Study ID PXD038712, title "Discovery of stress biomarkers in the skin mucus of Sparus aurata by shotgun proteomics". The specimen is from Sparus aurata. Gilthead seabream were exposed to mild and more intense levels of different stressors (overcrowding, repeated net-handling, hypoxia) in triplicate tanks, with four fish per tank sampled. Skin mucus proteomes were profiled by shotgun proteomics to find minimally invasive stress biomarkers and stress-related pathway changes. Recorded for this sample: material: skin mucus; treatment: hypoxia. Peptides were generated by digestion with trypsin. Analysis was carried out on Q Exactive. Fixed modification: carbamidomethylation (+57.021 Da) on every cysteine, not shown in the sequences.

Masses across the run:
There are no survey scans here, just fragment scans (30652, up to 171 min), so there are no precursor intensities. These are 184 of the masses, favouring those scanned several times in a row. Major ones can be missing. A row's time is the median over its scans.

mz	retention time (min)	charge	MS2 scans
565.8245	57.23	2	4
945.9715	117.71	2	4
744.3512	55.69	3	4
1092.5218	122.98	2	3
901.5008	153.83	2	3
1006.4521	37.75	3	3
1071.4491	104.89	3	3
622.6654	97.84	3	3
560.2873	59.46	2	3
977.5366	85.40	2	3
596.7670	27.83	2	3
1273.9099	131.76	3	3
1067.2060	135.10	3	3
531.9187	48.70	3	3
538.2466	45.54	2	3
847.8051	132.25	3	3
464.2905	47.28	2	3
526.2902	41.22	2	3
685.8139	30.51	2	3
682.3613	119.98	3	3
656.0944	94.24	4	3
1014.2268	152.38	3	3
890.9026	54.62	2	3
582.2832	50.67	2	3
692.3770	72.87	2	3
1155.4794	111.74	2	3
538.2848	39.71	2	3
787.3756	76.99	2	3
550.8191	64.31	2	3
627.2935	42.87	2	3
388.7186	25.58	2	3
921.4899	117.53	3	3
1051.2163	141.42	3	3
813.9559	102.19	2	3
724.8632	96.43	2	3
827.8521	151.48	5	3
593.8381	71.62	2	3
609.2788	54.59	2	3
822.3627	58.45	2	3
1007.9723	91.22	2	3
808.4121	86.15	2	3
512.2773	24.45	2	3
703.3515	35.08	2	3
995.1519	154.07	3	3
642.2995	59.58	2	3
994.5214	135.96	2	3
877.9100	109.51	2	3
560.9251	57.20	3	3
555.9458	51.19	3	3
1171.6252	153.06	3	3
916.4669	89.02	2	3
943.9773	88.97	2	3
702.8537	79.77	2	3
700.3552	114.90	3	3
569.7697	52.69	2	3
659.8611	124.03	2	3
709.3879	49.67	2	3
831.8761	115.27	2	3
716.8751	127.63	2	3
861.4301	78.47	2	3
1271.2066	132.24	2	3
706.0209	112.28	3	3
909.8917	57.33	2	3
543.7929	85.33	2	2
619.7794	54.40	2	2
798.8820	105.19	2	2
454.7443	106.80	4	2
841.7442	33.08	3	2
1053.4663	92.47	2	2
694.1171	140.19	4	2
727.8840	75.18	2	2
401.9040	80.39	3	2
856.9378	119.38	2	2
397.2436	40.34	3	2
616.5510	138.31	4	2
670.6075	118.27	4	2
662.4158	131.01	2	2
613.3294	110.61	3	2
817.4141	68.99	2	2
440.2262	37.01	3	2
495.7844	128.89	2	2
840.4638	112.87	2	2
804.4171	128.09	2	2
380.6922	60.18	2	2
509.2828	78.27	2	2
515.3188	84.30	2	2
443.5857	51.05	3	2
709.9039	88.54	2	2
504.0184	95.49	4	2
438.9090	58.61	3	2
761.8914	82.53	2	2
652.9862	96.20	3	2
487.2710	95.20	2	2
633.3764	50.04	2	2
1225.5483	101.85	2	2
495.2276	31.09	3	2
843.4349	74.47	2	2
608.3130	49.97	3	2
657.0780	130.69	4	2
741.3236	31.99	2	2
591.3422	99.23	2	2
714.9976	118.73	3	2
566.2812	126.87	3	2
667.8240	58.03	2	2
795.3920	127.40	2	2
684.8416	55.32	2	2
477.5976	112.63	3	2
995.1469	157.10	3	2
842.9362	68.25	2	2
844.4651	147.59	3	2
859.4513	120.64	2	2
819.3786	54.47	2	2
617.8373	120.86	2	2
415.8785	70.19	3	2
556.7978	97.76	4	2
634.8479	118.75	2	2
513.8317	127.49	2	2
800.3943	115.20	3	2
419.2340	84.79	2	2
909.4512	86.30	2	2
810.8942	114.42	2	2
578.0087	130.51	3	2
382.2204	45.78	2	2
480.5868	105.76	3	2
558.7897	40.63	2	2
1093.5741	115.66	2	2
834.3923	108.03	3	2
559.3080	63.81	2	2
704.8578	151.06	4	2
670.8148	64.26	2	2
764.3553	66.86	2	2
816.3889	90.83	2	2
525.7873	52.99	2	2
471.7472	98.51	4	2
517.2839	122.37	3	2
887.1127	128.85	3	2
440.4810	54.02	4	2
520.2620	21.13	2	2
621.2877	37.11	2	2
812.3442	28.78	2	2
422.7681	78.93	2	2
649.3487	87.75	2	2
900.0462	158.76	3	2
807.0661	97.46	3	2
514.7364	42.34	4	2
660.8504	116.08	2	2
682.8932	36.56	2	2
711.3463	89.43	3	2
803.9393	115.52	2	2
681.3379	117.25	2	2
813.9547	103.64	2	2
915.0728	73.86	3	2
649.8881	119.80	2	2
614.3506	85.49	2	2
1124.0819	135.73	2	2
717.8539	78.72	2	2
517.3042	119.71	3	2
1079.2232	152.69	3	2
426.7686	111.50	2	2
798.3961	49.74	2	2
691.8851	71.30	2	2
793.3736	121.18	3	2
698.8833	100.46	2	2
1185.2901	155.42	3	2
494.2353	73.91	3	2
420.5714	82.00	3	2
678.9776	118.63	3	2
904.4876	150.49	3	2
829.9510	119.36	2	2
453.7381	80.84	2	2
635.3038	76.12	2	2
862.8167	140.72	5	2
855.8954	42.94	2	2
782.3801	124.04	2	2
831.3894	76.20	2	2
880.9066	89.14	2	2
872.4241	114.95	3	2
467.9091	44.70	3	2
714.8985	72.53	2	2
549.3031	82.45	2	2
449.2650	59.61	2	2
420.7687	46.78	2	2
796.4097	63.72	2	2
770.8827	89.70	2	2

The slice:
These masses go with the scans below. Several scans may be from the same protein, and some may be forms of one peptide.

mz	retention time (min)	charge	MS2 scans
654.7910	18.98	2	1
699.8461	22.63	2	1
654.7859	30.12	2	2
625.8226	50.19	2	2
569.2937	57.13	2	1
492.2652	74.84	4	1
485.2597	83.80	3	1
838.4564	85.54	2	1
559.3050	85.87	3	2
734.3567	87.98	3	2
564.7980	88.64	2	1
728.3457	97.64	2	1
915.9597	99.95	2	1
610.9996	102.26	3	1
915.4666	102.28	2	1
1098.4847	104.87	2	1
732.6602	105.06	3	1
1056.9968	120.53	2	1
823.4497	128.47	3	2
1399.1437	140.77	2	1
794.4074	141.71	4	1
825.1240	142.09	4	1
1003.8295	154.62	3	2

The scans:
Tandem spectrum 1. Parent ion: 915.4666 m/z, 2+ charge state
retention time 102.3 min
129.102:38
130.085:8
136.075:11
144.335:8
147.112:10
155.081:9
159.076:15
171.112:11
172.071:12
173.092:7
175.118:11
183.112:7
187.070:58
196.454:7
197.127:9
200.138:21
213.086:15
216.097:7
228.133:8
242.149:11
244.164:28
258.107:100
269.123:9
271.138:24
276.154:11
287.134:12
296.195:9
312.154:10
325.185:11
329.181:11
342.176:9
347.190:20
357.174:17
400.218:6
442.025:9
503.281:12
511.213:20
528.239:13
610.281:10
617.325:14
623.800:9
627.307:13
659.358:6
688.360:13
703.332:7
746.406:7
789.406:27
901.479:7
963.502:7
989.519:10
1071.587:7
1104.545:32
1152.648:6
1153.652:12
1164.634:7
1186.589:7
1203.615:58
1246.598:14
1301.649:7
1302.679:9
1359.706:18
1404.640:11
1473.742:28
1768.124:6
Fragment ions:
- 258.107: b3
- 187.070: b2
- 1203.615: y12
- 1104.545: y11
- 1473.742: y15
- 789.406: y8
- 271.138: internal VNG
- 200.138: internal AK
- 511.213: b6-NH3
- 347.190: y3
- 1359.706: y14
- 357.174: b4
- 159.076: a2
- 617.325: y6
- 528.239: b6
- 688.360: y7
- 627.307: b7
- 287.134: internal TAN
- 503.281: y5
- 172.071: internal NG
- 276.154: y2
- 242.149: internal AAV
- 171.112: internal AV
- 329.181: y3-H2O
- 989.519: y10
- 610.281: b7-NH3
- 269.123: internal TAN-H2O
- 1302.679: y13
- 342.176: internal AVNG
- 155.081: internal TA-H2O
- 228.133: internal GVA
- 173.092: internal TA
- 1186.589: y12-NH3
- 400.218: internal ITAN
Rank 1: DAAVNGVVDSITANGVAKE, probability 99%

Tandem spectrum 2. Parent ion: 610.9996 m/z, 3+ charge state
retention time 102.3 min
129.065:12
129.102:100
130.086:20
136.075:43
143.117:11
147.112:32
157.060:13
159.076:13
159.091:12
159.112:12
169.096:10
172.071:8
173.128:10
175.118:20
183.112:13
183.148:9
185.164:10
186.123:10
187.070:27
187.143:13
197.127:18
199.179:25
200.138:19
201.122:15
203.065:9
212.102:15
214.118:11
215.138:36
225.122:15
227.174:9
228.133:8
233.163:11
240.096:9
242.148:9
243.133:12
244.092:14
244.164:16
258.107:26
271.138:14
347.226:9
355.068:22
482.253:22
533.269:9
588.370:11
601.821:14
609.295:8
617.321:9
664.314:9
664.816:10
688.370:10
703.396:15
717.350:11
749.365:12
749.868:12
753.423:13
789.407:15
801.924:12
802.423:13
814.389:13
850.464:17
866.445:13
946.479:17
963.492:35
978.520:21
Fragment ions:
- 136.075: immonium Y
- 963.492: y8
- 482.253: y8++
- 175.118: y1
- 200.138: a2
- 946.479: y8-NH3
- 850.464: b9-H2O
- 866.445: y7
- 802.423: y15++
- 688.370: y13++
- 172.071: internal GGG
- 228.133: b2
- 609.295: b7-H2O
Rank 1: QVDLGGGLKPPGFYVQR, probability 90%

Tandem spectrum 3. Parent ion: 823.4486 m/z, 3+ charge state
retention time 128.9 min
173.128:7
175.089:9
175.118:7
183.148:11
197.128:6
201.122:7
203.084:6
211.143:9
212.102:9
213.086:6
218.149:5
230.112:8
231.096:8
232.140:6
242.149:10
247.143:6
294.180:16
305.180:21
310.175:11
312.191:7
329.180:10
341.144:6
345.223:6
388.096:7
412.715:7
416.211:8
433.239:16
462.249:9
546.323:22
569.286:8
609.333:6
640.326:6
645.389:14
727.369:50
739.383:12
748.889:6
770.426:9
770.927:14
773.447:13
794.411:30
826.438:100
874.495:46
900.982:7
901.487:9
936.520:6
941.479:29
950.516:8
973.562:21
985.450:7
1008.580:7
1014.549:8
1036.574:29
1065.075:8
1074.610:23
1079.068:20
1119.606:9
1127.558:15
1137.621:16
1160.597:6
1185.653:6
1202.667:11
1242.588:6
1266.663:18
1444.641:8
Fragment ions:
- 826.438: b8
- 727.369: b7
- 874.495: y8
- 1036.574: b10
- 1074.610: y10
- 546.323: y5
- 973.562: y9
- 305.180: y3
- 1266.663: b12
- 294.180: internal PLT-H2O
- 433.239: y4
- 1137.621: b11
- 645.389: y6
- 773.447: y7
- 739.383: b14-H2O++
- 1202.667: y11
- 183.148: internal PL-CO
- 242.149: internal LQ
- 329.180: internal QTV
- 462.249: b9++
- 211.143: internal PL
- 1119.606: b11-H2O
- 212.102: internal QT-H2O
- 230.112: internal QT
- 231.096: internal TE
- 416.211: y4-NH3
- 312.191: internal PLT
- 201.122: y2-NH3
- 1008.580: a10
- 197.128: internal VP
- 213.086: internal TE-H2O
- 218.149: y2
Rank 1: VALRGDDVPLTEQTVTQVLQSAK, probability 99%

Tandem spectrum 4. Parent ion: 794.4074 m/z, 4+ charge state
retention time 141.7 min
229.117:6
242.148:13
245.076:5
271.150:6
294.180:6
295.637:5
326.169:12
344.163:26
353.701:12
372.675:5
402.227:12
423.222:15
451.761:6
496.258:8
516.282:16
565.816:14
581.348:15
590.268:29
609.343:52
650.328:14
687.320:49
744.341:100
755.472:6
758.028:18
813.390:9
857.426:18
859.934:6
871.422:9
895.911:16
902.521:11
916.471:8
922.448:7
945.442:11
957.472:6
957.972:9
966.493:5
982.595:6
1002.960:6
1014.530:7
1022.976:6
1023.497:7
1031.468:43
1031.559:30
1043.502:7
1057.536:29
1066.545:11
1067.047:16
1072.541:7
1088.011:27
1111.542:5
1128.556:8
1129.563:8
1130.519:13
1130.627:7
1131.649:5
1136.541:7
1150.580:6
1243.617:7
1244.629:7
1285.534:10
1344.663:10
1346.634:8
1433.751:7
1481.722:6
Fragment ions:
- 744.341: y7
- 609.343: b5
- 687.320: y6
- 1031.559: b9
- 590.268: y5
- 1057.536: b19-H2O++
- 344.163: y6++
- 857.426: y8
- 1067.047: b19++ M+1
- 516.282: b9++
- 423.222: internal PPVE
- 581.348: a5
- 565.816: b10++
- 242.148: internal QL
- 326.169: internal PVE
- 353.701: b6++
- 402.227: b7++
- 1066.545: b19++
- 902.521: b8
- 1344.663: y12
- 871.422: y15++
- 957.972: b17-NH3++
- 496.258: b4
- 1130.627: b10
- 1014.530: b9-NH3
- 1043.502: y9
- 1243.617: y11
- 1244.629: b22++
- 1433.751: b13
- 271.150: b2
- 1150.580: b20-H2O++
- 957.472: y17++
- 451.761: b8++
- 1481.722: y13
- 229.117: internal VE
- 1022.976: y18++
- 294.180: internal PPV
- 295.637: y5++
- 966.493: b17++
- 372.675: y7++
Rank 1: NRPQLPPVEVMATPYHTLSWLGPPCASR, probability 99%

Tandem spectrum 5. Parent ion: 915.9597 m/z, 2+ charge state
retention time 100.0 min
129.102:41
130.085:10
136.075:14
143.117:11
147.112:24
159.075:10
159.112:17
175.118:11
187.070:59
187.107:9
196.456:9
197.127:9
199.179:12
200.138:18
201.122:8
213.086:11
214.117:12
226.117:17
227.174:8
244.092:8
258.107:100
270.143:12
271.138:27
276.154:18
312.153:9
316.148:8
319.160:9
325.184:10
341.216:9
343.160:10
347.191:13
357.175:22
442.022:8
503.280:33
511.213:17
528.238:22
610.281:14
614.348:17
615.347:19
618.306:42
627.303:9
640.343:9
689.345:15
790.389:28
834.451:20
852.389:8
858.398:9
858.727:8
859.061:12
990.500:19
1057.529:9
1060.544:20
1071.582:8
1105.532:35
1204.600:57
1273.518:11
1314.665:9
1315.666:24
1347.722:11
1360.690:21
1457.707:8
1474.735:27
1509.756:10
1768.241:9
Compared with scan 1, the neutral mass is about 0.99 Da heavier. The peaks in common include that scan's b2, b3, b4, b6, b7, y2, y3 and y5. Shifted by that mass: that scan's y6 to 618.306, y7 to 689.345, y8 to 790.389, y10 to 990.500, y11 to 1105.532.
Fragment ions:
- 258.107: b3
- 187.070: b2
- 1204.600: y12
- 618.306: y6
- 1105.532: y11
- 503.280: y5
- 790.389: y8
- 1474.735: y15
- 271.138: internal VNG
- 357.175: b4
- 528.238: b6
- 1360.690: y14
- 990.500: y10
- 276.154: y2
- 200.138: internal AK
- 511.213: b6-NH3
- 689.345: y7
- 610.281: b7-NH3
- 347.191: y3
- 214.117: internal VN
- 159.075: a2
- 343.160: internal AN[Deamidated]GV
- 627.303: b7
- 244.092: internal AN[Deamidated]G
- 201.122: internal SI
- 1457.707: y15-NH3
- 316.148: internal DSI
Rank 1: DAAVNGVVDSITAN[Deamidated]GVAKE, probability 99%

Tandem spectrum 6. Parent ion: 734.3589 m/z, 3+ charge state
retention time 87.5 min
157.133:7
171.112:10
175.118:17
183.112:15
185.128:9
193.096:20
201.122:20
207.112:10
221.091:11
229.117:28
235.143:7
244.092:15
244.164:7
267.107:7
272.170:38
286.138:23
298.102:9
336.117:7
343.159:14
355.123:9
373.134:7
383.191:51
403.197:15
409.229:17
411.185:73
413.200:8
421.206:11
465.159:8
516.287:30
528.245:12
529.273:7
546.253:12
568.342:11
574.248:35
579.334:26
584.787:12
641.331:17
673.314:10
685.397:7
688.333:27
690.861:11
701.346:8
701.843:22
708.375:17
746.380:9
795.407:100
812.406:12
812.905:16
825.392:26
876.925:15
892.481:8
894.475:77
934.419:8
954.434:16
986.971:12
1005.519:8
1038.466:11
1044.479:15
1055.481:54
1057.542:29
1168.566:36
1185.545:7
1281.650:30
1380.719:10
Fragment ions:
- 1055.481: y10
- 1168.566: y11
- 516.287: y5
- 1281.650: y12
- 229.117: b2
- 688.333: y7
- 825.392: y8
- 286.138: b3
- 201.122: a2
- 641.331: y12++
- 175.118: y1
- 954.434: y9
- 812.905: y15++ M+1
- 876.925: y16++
- 1044.479: y19++
- 343.159: internal DQV
- 528.245: y10++
- 812.406: y15++
- 584.787: y11++
- 986.971: y18++
- 690.861: y13++
- 1380.719: y13
- 746.380: y14-NH3++
- 355.123: internal EDQ-H2O
- 413.200: y8++
- 465.159: internal DGYE
- 336.117: internal DGY
- 373.134: internal EDQ
Rank 1: IDGYEDQVLITEHGDLGNGR, probability 90%

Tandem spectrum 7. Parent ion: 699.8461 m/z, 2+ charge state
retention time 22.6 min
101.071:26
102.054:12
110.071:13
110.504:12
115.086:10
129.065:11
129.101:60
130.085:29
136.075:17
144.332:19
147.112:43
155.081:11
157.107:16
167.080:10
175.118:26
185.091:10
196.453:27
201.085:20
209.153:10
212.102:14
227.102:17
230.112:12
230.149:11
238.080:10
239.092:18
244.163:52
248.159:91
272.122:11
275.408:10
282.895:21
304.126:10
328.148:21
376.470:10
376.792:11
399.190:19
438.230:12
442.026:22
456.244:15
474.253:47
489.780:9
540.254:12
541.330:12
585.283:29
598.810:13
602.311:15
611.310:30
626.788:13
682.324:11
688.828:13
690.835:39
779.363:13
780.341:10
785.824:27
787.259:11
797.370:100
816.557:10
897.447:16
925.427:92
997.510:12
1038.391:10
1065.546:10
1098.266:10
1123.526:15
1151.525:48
Fragment ions:
- 797.370: b7
- 925.427: b8
- 248.159: y2
- 129.101: y1-H2O
- 1151.525: b10
- 474.253: y4
- 147.112: y1
- 690.835: p-H2O++
- 611.310: b5
- 585.283: y5-NH3
- 130.085: y1-NH3
- 101.071: immonium Q
- 328.148: internal PET
- 399.190: b7++
- 227.102: internal PE
- 456.244: y4-H2O
- 1123.526: a10
- 602.311: y5
- 626.788: b11++
- 779.363: b7-H2O
- 102.054: immonium E
- 230.149: y2-H2O
- 780.341: b7-NH3
Rank 1: RPLEDADQPETK, probability 90%

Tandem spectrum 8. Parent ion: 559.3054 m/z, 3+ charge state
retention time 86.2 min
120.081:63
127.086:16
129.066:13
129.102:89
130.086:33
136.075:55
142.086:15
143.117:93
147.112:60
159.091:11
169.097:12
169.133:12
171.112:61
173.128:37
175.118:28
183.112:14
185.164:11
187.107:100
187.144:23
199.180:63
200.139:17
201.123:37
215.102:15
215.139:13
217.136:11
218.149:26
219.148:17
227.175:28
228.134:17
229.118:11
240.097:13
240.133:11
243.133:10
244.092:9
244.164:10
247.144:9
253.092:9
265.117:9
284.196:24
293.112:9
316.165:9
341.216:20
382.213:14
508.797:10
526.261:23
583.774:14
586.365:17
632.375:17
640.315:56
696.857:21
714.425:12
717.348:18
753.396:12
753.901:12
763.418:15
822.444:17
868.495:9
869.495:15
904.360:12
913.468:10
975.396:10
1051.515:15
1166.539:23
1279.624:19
Fragment ions:
- 143.117: a2
- 129.102: y1-H2O
- 171.112: b2
- 147.112: y1
- 640.315: y11++
- 136.075: immonium Y
- 201.123: y2-NH3
- 130.086: y1-NH3
- 218.149: y2
- 284.196: b3
- 1166.539: y10
- 526.261: y9++
- 696.857: y12++
- 1279.624: y11
- 200.139: y2-H2O
- 822.444: y7
- 1051.515: y9
- 583.774: y10++
- 753.901: y13++ M+1
- 753.396: y13++
Rank 1: AVLILDNDGDRLYAK, probability 99%

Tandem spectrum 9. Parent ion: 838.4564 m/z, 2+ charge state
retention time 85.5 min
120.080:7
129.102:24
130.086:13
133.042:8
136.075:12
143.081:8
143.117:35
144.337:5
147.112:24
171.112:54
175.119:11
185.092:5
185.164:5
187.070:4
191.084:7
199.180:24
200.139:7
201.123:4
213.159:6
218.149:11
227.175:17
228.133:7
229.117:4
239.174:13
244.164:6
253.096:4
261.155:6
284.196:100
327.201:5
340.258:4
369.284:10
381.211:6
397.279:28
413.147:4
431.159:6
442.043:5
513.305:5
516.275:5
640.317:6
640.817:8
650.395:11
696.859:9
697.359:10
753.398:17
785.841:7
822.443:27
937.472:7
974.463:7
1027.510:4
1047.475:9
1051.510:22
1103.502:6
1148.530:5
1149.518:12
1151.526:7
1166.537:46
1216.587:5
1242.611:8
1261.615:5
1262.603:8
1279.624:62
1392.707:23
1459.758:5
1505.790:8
The same neutral mass as scan 8, at another charge. Recurring here: that scan's y2, y7, y9, y10, y11, y11++, y12++ and y13++.
Fragment ions:
- 284.196: b3
- 1279.624: y11
- 171.112: b2
- 1166.537: y10
- 143.117: a2
- 397.279: b4
- 822.443: y7
- 199.180: internal LI-CO
- 129.102: y1-H2O
- 147.112: y1
- 1392.707: y12
- 1051.510: y9
- 227.175: internal LI
- 753.398: y13++
- 130.086: y1-NH3
- 136.075: immonium Y
- 1149.518: y10-NH3
- 650.395: y5
- 218.149: y2
- 369.284: a4
- 697.359: y12++ M+1
- 696.859: y12++
- 1262.603: y11-NH3
- 640.817: y11++ M+1
- 1505.790: y13
- 200.139: y2-H2O
- 937.472: y8
- 640.317: y11++
- 381.211: y3
- 213.159: internal VL
- 1148.530: y10-H2O
- 185.164: internal VL-CO
- 1261.615: y11-H2O
- 340.258: internal LIL
- 229.117: internal LD
- 201.123: y2-NH3
Rank 1: AVLILDNDGDRLYAK, probability 99%

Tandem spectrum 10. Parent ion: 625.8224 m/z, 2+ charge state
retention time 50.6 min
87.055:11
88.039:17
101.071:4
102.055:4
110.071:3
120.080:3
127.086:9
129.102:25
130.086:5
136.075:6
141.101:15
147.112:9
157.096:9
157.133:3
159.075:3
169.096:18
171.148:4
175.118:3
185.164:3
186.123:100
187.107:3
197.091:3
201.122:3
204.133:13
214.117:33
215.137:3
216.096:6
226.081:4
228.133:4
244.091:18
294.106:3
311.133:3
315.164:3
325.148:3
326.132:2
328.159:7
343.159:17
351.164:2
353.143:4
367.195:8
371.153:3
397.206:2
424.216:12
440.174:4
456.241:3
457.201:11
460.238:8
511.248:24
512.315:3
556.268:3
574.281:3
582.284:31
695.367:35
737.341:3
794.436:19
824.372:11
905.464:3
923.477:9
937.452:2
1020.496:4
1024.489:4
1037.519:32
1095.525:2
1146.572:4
Fragment ions:
- 695.367: y6
- 129.102: y1-H2O
- 794.436: y7
- 343.159: b3
- 88.039: immonium D
- 87.055: immonium N
- 457.201: b5
- 147.112: y1
- 136.075: immonium Y
- 130.086: y1-NH3
- 228.133: b2
- 440.174: b5-NH3
- 315.164: a3
- 556.268: b6
- 325.148: b3-H2O
- 326.132: b3-NH3
Rank 1: INDGGVYITGNK, probability 90%

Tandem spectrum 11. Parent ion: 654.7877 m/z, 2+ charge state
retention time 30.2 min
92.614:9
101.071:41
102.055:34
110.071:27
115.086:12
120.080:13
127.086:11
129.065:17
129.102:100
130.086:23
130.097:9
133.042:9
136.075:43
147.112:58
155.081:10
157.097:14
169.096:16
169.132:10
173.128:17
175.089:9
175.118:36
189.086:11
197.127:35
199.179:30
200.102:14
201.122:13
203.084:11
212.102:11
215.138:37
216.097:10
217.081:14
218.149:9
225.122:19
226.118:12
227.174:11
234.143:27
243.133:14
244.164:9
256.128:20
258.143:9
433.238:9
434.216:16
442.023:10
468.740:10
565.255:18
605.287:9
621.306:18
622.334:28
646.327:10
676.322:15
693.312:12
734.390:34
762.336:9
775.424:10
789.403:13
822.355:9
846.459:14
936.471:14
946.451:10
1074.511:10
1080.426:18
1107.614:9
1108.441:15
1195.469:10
Fragment ions:
- 101.071: immonium Q
- 175.118: y1
- 102.055: immonium E
- 565.255: y4
- 173.128: a2
- 434.216: y3
- 1108.441: y9
- 201.122: b2
- 693.312: y5
- 1195.469: y10
- 258.143: b3
- 822.355: y6
Rank 1: LSGDNEQMQMR, probability 90%

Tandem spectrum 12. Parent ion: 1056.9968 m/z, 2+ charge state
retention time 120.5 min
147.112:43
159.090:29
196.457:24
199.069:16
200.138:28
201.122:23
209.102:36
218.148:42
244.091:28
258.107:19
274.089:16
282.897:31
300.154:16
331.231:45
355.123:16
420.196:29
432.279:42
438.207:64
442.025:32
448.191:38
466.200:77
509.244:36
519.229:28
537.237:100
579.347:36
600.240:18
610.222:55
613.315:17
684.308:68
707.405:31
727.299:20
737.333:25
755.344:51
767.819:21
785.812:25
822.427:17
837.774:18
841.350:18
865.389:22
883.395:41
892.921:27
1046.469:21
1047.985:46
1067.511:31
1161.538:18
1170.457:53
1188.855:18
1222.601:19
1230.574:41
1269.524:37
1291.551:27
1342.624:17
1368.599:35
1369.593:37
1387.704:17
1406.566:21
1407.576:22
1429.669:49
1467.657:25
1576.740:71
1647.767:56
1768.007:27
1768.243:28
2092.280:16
Fragment ions:
- 537.237: b6
- 466.200: b5
- 1576.740: y13
- 684.308: b7
- 438.207: a5
- 1647.767: y14
- 755.344: b8
- 1429.669: y12
- 1047.985: p-H2O++
- 331.231: y3
- 147.112: y1
- 218.148: y2
- 432.279: y4
- 883.395: b9
- 1230.574: y10
- 448.191: b5-H2O
- 209.102: internal AH
- 579.347: y5
- 509.244: a6
- 1067.511: y9
- 707.405: y6
- 200.138: y2-H2O
- 244.091: internal DQ
- 519.229: b6-H2O
- 892.921: y15++
- 1291.551: b12
- 737.333: b8-H2O
- 201.122: y2-NH3
- 865.389: b9-H2O
- 1407.576: b13 M+1
- 1406.566: b13
- 1046.469: b10
- 767.819: b14++
- 258.107: b3
- 841.350: b15++
- 822.427: y7
Rank 1: EGAAHAFAQYNMDQFTLAK, probability 99%

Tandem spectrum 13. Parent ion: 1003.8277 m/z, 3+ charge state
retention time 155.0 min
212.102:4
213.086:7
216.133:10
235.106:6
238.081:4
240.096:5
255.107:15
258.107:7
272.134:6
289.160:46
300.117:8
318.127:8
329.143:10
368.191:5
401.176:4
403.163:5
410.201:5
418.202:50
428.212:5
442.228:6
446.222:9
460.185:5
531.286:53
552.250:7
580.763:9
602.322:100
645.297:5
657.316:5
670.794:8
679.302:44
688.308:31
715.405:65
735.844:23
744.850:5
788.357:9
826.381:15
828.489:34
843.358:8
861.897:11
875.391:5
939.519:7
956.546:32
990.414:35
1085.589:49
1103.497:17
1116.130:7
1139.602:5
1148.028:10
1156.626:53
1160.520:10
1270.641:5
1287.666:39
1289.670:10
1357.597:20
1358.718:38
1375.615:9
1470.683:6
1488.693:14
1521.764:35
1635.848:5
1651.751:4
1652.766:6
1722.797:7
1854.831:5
Fragment ions:
- 602.322: y5
- 715.405: y6
- 1156.626: y10
- 531.286: y4
- 418.202: y3
- 1085.589: y9
- 289.160: y2
- 679.302: b13-H2O++
- 1287.666: y11
- 1521.764: y13
- 990.414: b9
- 828.489: y7
- 956.546: y8
- 688.308: b13++
- 735.844: b14-H2O++
- 1357.597: b13-H2O
- 1103.497: b10
- 826.381: b15++
- 1488.693: b14
- 861.897: b16++
- 1160.520: b11
- 1148.028: b21++
- 216.133: internal SK
- 329.143: internal AEQ
- 446.222: b4
- 580.763: b11++
- 788.357: b7
- 1375.615: b13
- 318.127: b3
- 300.117: b3-H2O
- 1722.797: b16
- 552.250: b10++
- 213.086: b2-H2O
- 939.519: y8-NH3
- 258.107: internal EQ
- 235.106: internal YA
- 272.134: y2-NH3
- 1652.766: b15 M+1
- 1470.683: b14-H2O
- 442.228: internal AEQL
- 240.096: internal EQ-H2O
- 460.185: internal MAEQ
- 875.391: b8
- 428.212: b4-H2O
- 1270.641: y11-NH3
- 1139.602: y10-NH3
- 657.316: b6
- 744.850: b14++
- 403.163: internal AMAE
- 401.176: y3-NH3
- 1651.751: b15
- 212.102: internal PN
Rank 1: [Acetyl]-STSKPNMSDLGQSLYAMAEQLIALENR, probability 99%

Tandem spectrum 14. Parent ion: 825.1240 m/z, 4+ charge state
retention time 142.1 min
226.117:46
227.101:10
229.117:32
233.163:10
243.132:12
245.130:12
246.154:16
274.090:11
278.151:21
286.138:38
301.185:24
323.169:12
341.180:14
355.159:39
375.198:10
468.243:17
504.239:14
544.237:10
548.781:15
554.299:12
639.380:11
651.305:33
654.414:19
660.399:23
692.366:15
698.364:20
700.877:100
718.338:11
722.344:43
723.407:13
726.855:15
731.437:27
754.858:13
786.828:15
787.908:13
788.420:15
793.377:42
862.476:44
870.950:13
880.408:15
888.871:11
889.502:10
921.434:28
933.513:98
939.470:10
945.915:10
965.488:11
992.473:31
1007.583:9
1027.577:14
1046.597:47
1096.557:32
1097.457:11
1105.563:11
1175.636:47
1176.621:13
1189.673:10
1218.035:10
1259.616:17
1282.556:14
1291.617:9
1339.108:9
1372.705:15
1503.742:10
Fragment ions:
- 722.344: y6
- 793.377: y7
- 286.138: b3
- 651.305: y5
- 229.117: b2
- 992.473: y9
- 921.434: y8
- 246.154: y2
- 504.239: y4
- 1282.556: y22++
- 1105.563: y10
- 1218.035: y21++
- 375.198: y3
- 1291.617: y12
- 1339.108: y23++
Rank 1: LDGMGFLEYDDERAQHEDALAQAAFEEAR, probability 99%

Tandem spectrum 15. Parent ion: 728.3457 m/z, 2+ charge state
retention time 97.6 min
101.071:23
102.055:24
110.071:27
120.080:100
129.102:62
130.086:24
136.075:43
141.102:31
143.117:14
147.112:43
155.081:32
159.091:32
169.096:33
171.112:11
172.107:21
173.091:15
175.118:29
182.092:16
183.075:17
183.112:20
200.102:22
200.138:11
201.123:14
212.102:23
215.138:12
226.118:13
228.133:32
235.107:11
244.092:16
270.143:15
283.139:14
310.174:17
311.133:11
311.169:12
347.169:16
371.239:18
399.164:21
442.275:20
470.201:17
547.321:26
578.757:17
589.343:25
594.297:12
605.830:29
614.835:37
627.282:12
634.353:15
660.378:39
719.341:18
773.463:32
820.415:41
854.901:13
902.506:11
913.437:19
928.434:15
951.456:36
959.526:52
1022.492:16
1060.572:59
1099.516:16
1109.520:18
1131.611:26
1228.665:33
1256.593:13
Fragment ions:
- 120.080: immonium F
- 129.102: y1-H2O
- 147.112: y1
- 820.415: y8
- 951.456: y9
- 547.321: y5
- 130.086: y1-NH3
- 102.055: immonium E
- 101.071: a1
- 200.102: b2
- 172.107: a2
- 719.341: p-H2O++
- 1109.520: y11
- 183.075: b2-NH3
- 182.092: b2-H2O
- 347.169: b3
- 1022.492: y10
- 634.353: y6
- 1256.593: y12
Rank 1: QAFSAMGESPFGVK, probability 90%
Likely co-fragmented peptide: LNPATGELAFAPVR, charge 2, m/z 728.40; its peaks: y1 175.118, b2 228.133, y3 371.239, y4 442.275, y5 589.343, y6 660.378, y7 773.463, y8 902.506, y9 959.526, y10 1060.572, y11 1131.611, y12 1228.665

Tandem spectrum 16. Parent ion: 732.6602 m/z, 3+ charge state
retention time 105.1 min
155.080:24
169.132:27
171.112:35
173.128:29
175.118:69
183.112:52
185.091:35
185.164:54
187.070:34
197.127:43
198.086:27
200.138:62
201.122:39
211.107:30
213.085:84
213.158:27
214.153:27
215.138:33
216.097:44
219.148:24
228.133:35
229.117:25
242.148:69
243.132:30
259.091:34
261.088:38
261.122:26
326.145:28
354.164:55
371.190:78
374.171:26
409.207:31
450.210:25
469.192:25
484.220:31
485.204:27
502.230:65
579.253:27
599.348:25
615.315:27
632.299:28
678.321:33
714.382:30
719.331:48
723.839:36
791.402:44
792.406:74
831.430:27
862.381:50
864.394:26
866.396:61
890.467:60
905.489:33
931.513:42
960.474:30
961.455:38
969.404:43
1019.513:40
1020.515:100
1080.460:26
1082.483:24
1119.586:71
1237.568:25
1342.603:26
Fragment ions:
- 175.118: y1
- 866.396: y15-NH3++
- 862.381: y7
- 187.070: b2
- 632.299: y5
- 1080.460: y9
Rank 1: DASSSILDPTESMETAEEQR, probability 90%

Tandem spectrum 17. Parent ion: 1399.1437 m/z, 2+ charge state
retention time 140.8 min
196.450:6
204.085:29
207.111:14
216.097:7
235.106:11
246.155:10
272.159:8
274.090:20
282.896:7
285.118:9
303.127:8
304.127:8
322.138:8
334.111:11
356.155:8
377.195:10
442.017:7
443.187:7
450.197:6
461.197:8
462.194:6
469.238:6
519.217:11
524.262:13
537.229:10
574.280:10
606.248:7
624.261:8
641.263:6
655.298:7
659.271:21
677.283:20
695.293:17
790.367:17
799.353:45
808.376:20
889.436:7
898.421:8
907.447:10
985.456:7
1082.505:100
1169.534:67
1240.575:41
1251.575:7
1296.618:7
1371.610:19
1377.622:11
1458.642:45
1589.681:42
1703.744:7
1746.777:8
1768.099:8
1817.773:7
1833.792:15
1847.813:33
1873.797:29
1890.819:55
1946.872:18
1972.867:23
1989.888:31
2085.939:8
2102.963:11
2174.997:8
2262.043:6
Fragment ions:
- 1082.505: y10
- 1169.534: y11
- 799.353: y7
- 1458.642: y14
- 1589.681: y15
- 1240.575: y12
- 677.283: b7-H2O
- 808.376: b8
- 1371.610: y13
- 695.293: b7
- 790.367: b8-H2O
- 207.111: a2
- 524.262: y4
- 519.217: b5-H2O
- 235.106: b2
- 907.447: b9
- 246.155: y2
- 537.229: b5
- 377.195: y3
- 285.118: internal SSQ-H2O
- 624.261: b6
- 303.127: internal SSQ
- 322.138: b3
- 272.159: internal SAI
- 304.127: b3-H2O
- 898.421: y8
- 655.298: y5
- 216.097: internal SQ
- 889.436: b9-H2O
- 606.248: b6-H2O
- 985.456: y9
- 450.197: internal FSSQ
Rank 1: SFSSQSAIVGSRMSMASPSVGSMFMAR with an M+1 precursor, probability 90%

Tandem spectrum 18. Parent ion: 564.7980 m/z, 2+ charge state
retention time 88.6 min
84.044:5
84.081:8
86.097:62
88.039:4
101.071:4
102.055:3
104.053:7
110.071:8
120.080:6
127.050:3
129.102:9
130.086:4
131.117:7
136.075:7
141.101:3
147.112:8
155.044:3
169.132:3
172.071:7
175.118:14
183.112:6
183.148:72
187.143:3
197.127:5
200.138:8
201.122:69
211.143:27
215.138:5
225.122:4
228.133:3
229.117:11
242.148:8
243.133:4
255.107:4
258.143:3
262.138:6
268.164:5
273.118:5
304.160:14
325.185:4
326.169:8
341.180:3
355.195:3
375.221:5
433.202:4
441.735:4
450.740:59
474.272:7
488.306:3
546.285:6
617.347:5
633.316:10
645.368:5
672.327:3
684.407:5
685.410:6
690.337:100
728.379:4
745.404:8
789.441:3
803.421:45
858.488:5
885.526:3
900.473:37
Fragment ions:
- 690.337: y6
- 183.148: internal LP-CO
- 201.122: a2
- 86.097: immonium L/I
- 450.740: y8++
- 803.421: y7
- 900.473: y8
- 211.143: internal LP
- 175.118: y1
- 304.160: y2
- 229.117: b2
- 633.316: y5
- 326.169: b3
- 546.285: y4
- 84.044: immonium E-H2O
- 215.138: internal LE-CO
- 268.164: internal PLG
- 433.202: y3
- 225.122: internal LE-H2O
- 88.039: a1
- 441.735: y8-H2O++
- 243.133: internal LE
- 672.327: y6-H2O
- 102.055: immonium E
- 258.143: internal LGS
- 355.195: internal PLGS
Rank 1: DLPLGSLEER, probability 99%

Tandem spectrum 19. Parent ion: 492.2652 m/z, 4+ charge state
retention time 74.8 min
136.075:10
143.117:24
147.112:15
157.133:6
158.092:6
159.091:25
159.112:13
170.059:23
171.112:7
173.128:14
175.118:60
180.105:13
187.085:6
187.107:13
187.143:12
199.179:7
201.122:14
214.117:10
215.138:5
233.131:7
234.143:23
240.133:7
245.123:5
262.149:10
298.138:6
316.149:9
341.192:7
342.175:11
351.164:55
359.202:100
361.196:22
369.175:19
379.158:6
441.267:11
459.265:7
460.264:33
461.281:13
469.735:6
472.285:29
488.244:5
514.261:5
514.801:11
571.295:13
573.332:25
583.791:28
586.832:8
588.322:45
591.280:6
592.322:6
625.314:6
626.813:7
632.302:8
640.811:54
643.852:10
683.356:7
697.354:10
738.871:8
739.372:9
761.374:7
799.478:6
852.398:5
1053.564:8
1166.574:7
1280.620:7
Fragment ions:
- 359.202: y3
- 175.118: y1
- 640.811: b11++
- 472.285: y4
- 583.791: b10++
- 573.332: y5
- 201.122: b2
- 173.128: a2
- 180.105: y3++
- 187.143: internal LT-CO
- 342.175: y3-NH3
- 697.354: b12++
- 262.149: y2
- 739.372: b13-H2O++ M+1
- 316.149: b3
- 738.871: b13-H2O++
- 632.302: b11-NH3++
- 1280.620: b11
- 341.192: y3-H2O
- 1166.574: b10
- 158.092: y1-NH3
- 469.735: b8++
- 298.138: b3-H2O
- 215.138: internal LT
- 245.123: y2-NH3
Rank 1: VTDLHRESIDNLTIPSR, probability 99%

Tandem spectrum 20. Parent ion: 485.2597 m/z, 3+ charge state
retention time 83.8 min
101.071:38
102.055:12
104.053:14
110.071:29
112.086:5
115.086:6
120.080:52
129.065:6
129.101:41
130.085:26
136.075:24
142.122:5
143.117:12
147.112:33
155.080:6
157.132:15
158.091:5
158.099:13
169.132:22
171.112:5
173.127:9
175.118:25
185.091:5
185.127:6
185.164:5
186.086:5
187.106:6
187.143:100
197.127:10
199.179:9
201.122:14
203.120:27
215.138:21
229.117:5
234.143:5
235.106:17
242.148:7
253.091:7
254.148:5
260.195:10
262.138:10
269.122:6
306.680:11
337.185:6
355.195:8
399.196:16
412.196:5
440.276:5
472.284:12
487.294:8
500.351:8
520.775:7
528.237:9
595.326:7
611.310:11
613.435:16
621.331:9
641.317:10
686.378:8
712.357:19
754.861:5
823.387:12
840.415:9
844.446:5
Fragment ions:
- 187.143: a2
- 129.101: y1-H2O
- 101.071: immonium Q
- 147.112: y1
- 110.071: immonium H
- 130.085: y1-NH3
- 215.138: b2
- 712.357: y6
- 399.196: y3
- 102.055: immonium E
- 823.387: y7-NH3
- 611.310: y11-H2O++
- 197.127: b2-H2O
- 641.317: y5
- 262.138: y2
- 528.237: y4
- 840.415: y7
- 412.196: y7-NH3++
Rank 1: TLQGTIQALEHDK, probability 99%

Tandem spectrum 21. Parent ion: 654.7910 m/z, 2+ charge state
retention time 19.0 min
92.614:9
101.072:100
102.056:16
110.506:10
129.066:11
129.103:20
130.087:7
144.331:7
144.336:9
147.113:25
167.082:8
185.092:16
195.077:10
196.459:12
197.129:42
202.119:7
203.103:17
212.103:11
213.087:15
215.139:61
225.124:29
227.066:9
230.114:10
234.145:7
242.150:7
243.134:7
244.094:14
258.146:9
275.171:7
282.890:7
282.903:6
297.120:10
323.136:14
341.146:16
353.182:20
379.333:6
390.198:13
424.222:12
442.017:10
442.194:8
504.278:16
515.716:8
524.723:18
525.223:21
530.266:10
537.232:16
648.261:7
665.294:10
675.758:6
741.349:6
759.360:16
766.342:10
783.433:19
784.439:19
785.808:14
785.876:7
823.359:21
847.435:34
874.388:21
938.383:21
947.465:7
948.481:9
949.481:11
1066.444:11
Fragment ions:
- 101.072: immonium Q
- 215.139: a2
- 225.124: b2-H2O
- 147.113: y1
- 823.359: y7
- 525.223: b5-H2O
- 874.388: y8-CH4SO
- 938.383: y8
- 353.182: b3-H2O
- 129.103: y1-H2O
- 524.723: y9-H2O++
- 759.360: y7-CH4SO
- 537.232: y4
- 102.056: a1
- 390.198: y3
- 1066.444: y9
- 665.294: y5
- 766.342: y6
- 258.146: y2-H2O
- 130.087: y1-NH3
- 243.134: b2
- 648.261: y5-NH3
Rank 1: ELQDGTQM[Oxidation]NEK, probability 99%

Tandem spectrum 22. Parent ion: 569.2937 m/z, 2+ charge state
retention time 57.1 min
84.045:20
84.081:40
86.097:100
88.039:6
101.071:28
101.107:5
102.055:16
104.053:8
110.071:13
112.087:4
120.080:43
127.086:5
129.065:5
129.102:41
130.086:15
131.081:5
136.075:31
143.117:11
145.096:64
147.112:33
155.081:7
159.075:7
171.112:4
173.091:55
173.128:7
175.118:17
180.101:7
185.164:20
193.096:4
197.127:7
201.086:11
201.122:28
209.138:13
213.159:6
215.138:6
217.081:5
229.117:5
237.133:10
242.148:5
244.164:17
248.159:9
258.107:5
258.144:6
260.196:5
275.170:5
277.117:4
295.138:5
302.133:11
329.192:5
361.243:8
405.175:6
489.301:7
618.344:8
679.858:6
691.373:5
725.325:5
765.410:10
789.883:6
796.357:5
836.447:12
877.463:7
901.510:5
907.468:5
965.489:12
Fragment ions:
- 86.097: immonium L/I
- 145.096: a2
- 173.091: b2
- 120.080: immonium F
- 129.102: y1-H2O
- 84.081: immonium K-NH3
- 147.112: y1
- 101.071: immonium Q
- 84.045: immonium E-H2O
- 102.055: immonium E
- 130.086: y1-NH3
- 965.489: y8
- 836.447: y7
- 201.086: internal AE
- 302.133: b3
- 765.410: y6
- 248.159: y2
- 361.243: y3
- 618.344: y5
- 197.127: internal LT-H2O
- 155.081: b2-H2O
- 489.301: y4
- 405.175: internal FEQ
- 215.138: internal LT
- 258.107: internal EQ
- 242.148: internal QL
- 101.107: immonium K
- 277.117: internal FE
Rank 1: TAEAFEQLTK, probability 99%

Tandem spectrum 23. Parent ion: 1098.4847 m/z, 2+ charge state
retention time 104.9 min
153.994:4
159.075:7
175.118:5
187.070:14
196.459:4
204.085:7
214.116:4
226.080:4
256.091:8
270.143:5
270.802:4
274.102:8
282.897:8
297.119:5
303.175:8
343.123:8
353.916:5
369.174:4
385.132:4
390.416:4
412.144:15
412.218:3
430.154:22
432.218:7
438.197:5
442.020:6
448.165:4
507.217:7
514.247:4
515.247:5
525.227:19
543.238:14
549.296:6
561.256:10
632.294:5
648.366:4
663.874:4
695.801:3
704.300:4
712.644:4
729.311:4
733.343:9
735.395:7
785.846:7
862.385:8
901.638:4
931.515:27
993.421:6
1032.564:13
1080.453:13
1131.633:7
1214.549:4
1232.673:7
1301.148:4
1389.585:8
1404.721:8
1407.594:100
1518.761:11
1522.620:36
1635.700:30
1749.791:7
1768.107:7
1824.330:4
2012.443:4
The same neutral mass as scan 16, in a different charge state and at about the same time. The peaks in common include that scan's b2, y1, y5, y7 and y9.
Fragment ions:
- 1407.594: y12
- 1522.620: y13
- 1635.700: b16
- 430.154: b5-H2O
- 543.238: b6-H2O
- 187.070: b2
- 1080.453: y9
- 733.343: y6
- 303.175: y2
- 274.102: b3
- 862.385: y7
- 1389.585: y12-H2O
- 256.091: b3-H2O
- 343.123: b4-H2O
- 159.075: a2
- 432.218: y3
- 993.421: y8
- 632.294: y5
- 175.118: y1
- 448.165: b5
- 704.300: y12++
Rank 1: DASSSILDPTESMETAEEQR, probability 99%

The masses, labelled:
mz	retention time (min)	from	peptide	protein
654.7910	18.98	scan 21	ELQDGTQM[Oxidation]NEK	CUL2
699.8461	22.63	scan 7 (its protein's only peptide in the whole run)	RPLEDADQPETK	FUBP1 (rests on one peptide)
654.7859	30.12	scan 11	LSGDNEQMQMR	CLIP1
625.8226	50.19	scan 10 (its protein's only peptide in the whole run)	INDGGVYITGNK	erbb3a (rests on one peptide)
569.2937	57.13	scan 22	TAEAFEQLTK	CLIP1
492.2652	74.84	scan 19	VTDLHRESIDNLTIPSR	IARS1
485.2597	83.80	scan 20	TLQGTIQALEHDK	CLIP1
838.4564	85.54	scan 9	AVLILDNDGDRLYAK	COPZ1
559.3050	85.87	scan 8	AVLILDNDGDRLYAK	COPZ1
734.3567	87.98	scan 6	IDGYEDQVLITEHGDLGNGR	capza1a
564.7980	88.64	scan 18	DLPLGSLEER	si:ch211-166a6.5
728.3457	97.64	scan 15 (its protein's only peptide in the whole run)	QAFSAMGESPFGVK	trnau1apb (rests on one peptide)
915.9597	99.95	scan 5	DAAVNGVVDSITAN[Deamidated]GVAKE	si:ch211-166a6.5
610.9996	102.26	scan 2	QVDLGGGLKPPGFYVQR	HECTD1
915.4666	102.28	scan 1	DAAVNGVVDSITANGVAKE	si:ch211-166a6.5
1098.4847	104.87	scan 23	DASSSILDPTESMETAEEQR	MCMBP
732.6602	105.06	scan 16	DASSSILDPTESMETAEEQR	MCMBP
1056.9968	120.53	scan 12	EGAAHAFAQYNMDQFTLAK	capza1a
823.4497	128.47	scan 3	VALRGDDVPLTEQTVTQVLQSAK	COPZ1
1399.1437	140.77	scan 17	SFSSQSAIVGSRMSMASPSVGSMFMAR with an M+1 precursor	Keratin 5 (A0A671UA90) (or a close relative)
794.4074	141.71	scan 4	NRPQLPPVEVMATPYHTLSWLGPPCASR	si:ch211-166a6.5
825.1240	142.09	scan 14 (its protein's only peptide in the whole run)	LDGMGFLEYDDERAQHEDALAQAAFEEAR	CBFB (rests on one peptide)
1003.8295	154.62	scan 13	[Acetyl]-STSKPNMSDLGQSLYAMAEQLIALENR	Complement C1q-like protein 4 (A0A671VUV6)

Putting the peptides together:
- Scans 1, 4, 5 and 18: 3 peptides of Clustered mitochondria protein homolog (si:ch211-166a6.5, A0A671VX12). These scans cover residues 300-327, 358-367 and 1387-1405 of its 1405 residues.
- Scans 3, 8 and 9: 2 peptides of Coatomer subunit zeta (COPZ1, A0A671X9N0). These scans cover residues 39-53 and 170-192 of its 201 residues.
- Scans 6 and 12: 2 peptides of F-actin-capping protein subunit alpha (capza1a, A0A671TI53). These scans cover residues 47-85 of its 285 residues.
- Scans 11, 20 and 22: 3 peptides of CAP-Gly domain containing linker protein 1 (CLIP1, A0A671VVG4). These scans cover residues 578-588, 1876-1885 and 2067-2079 of its 2240 residues.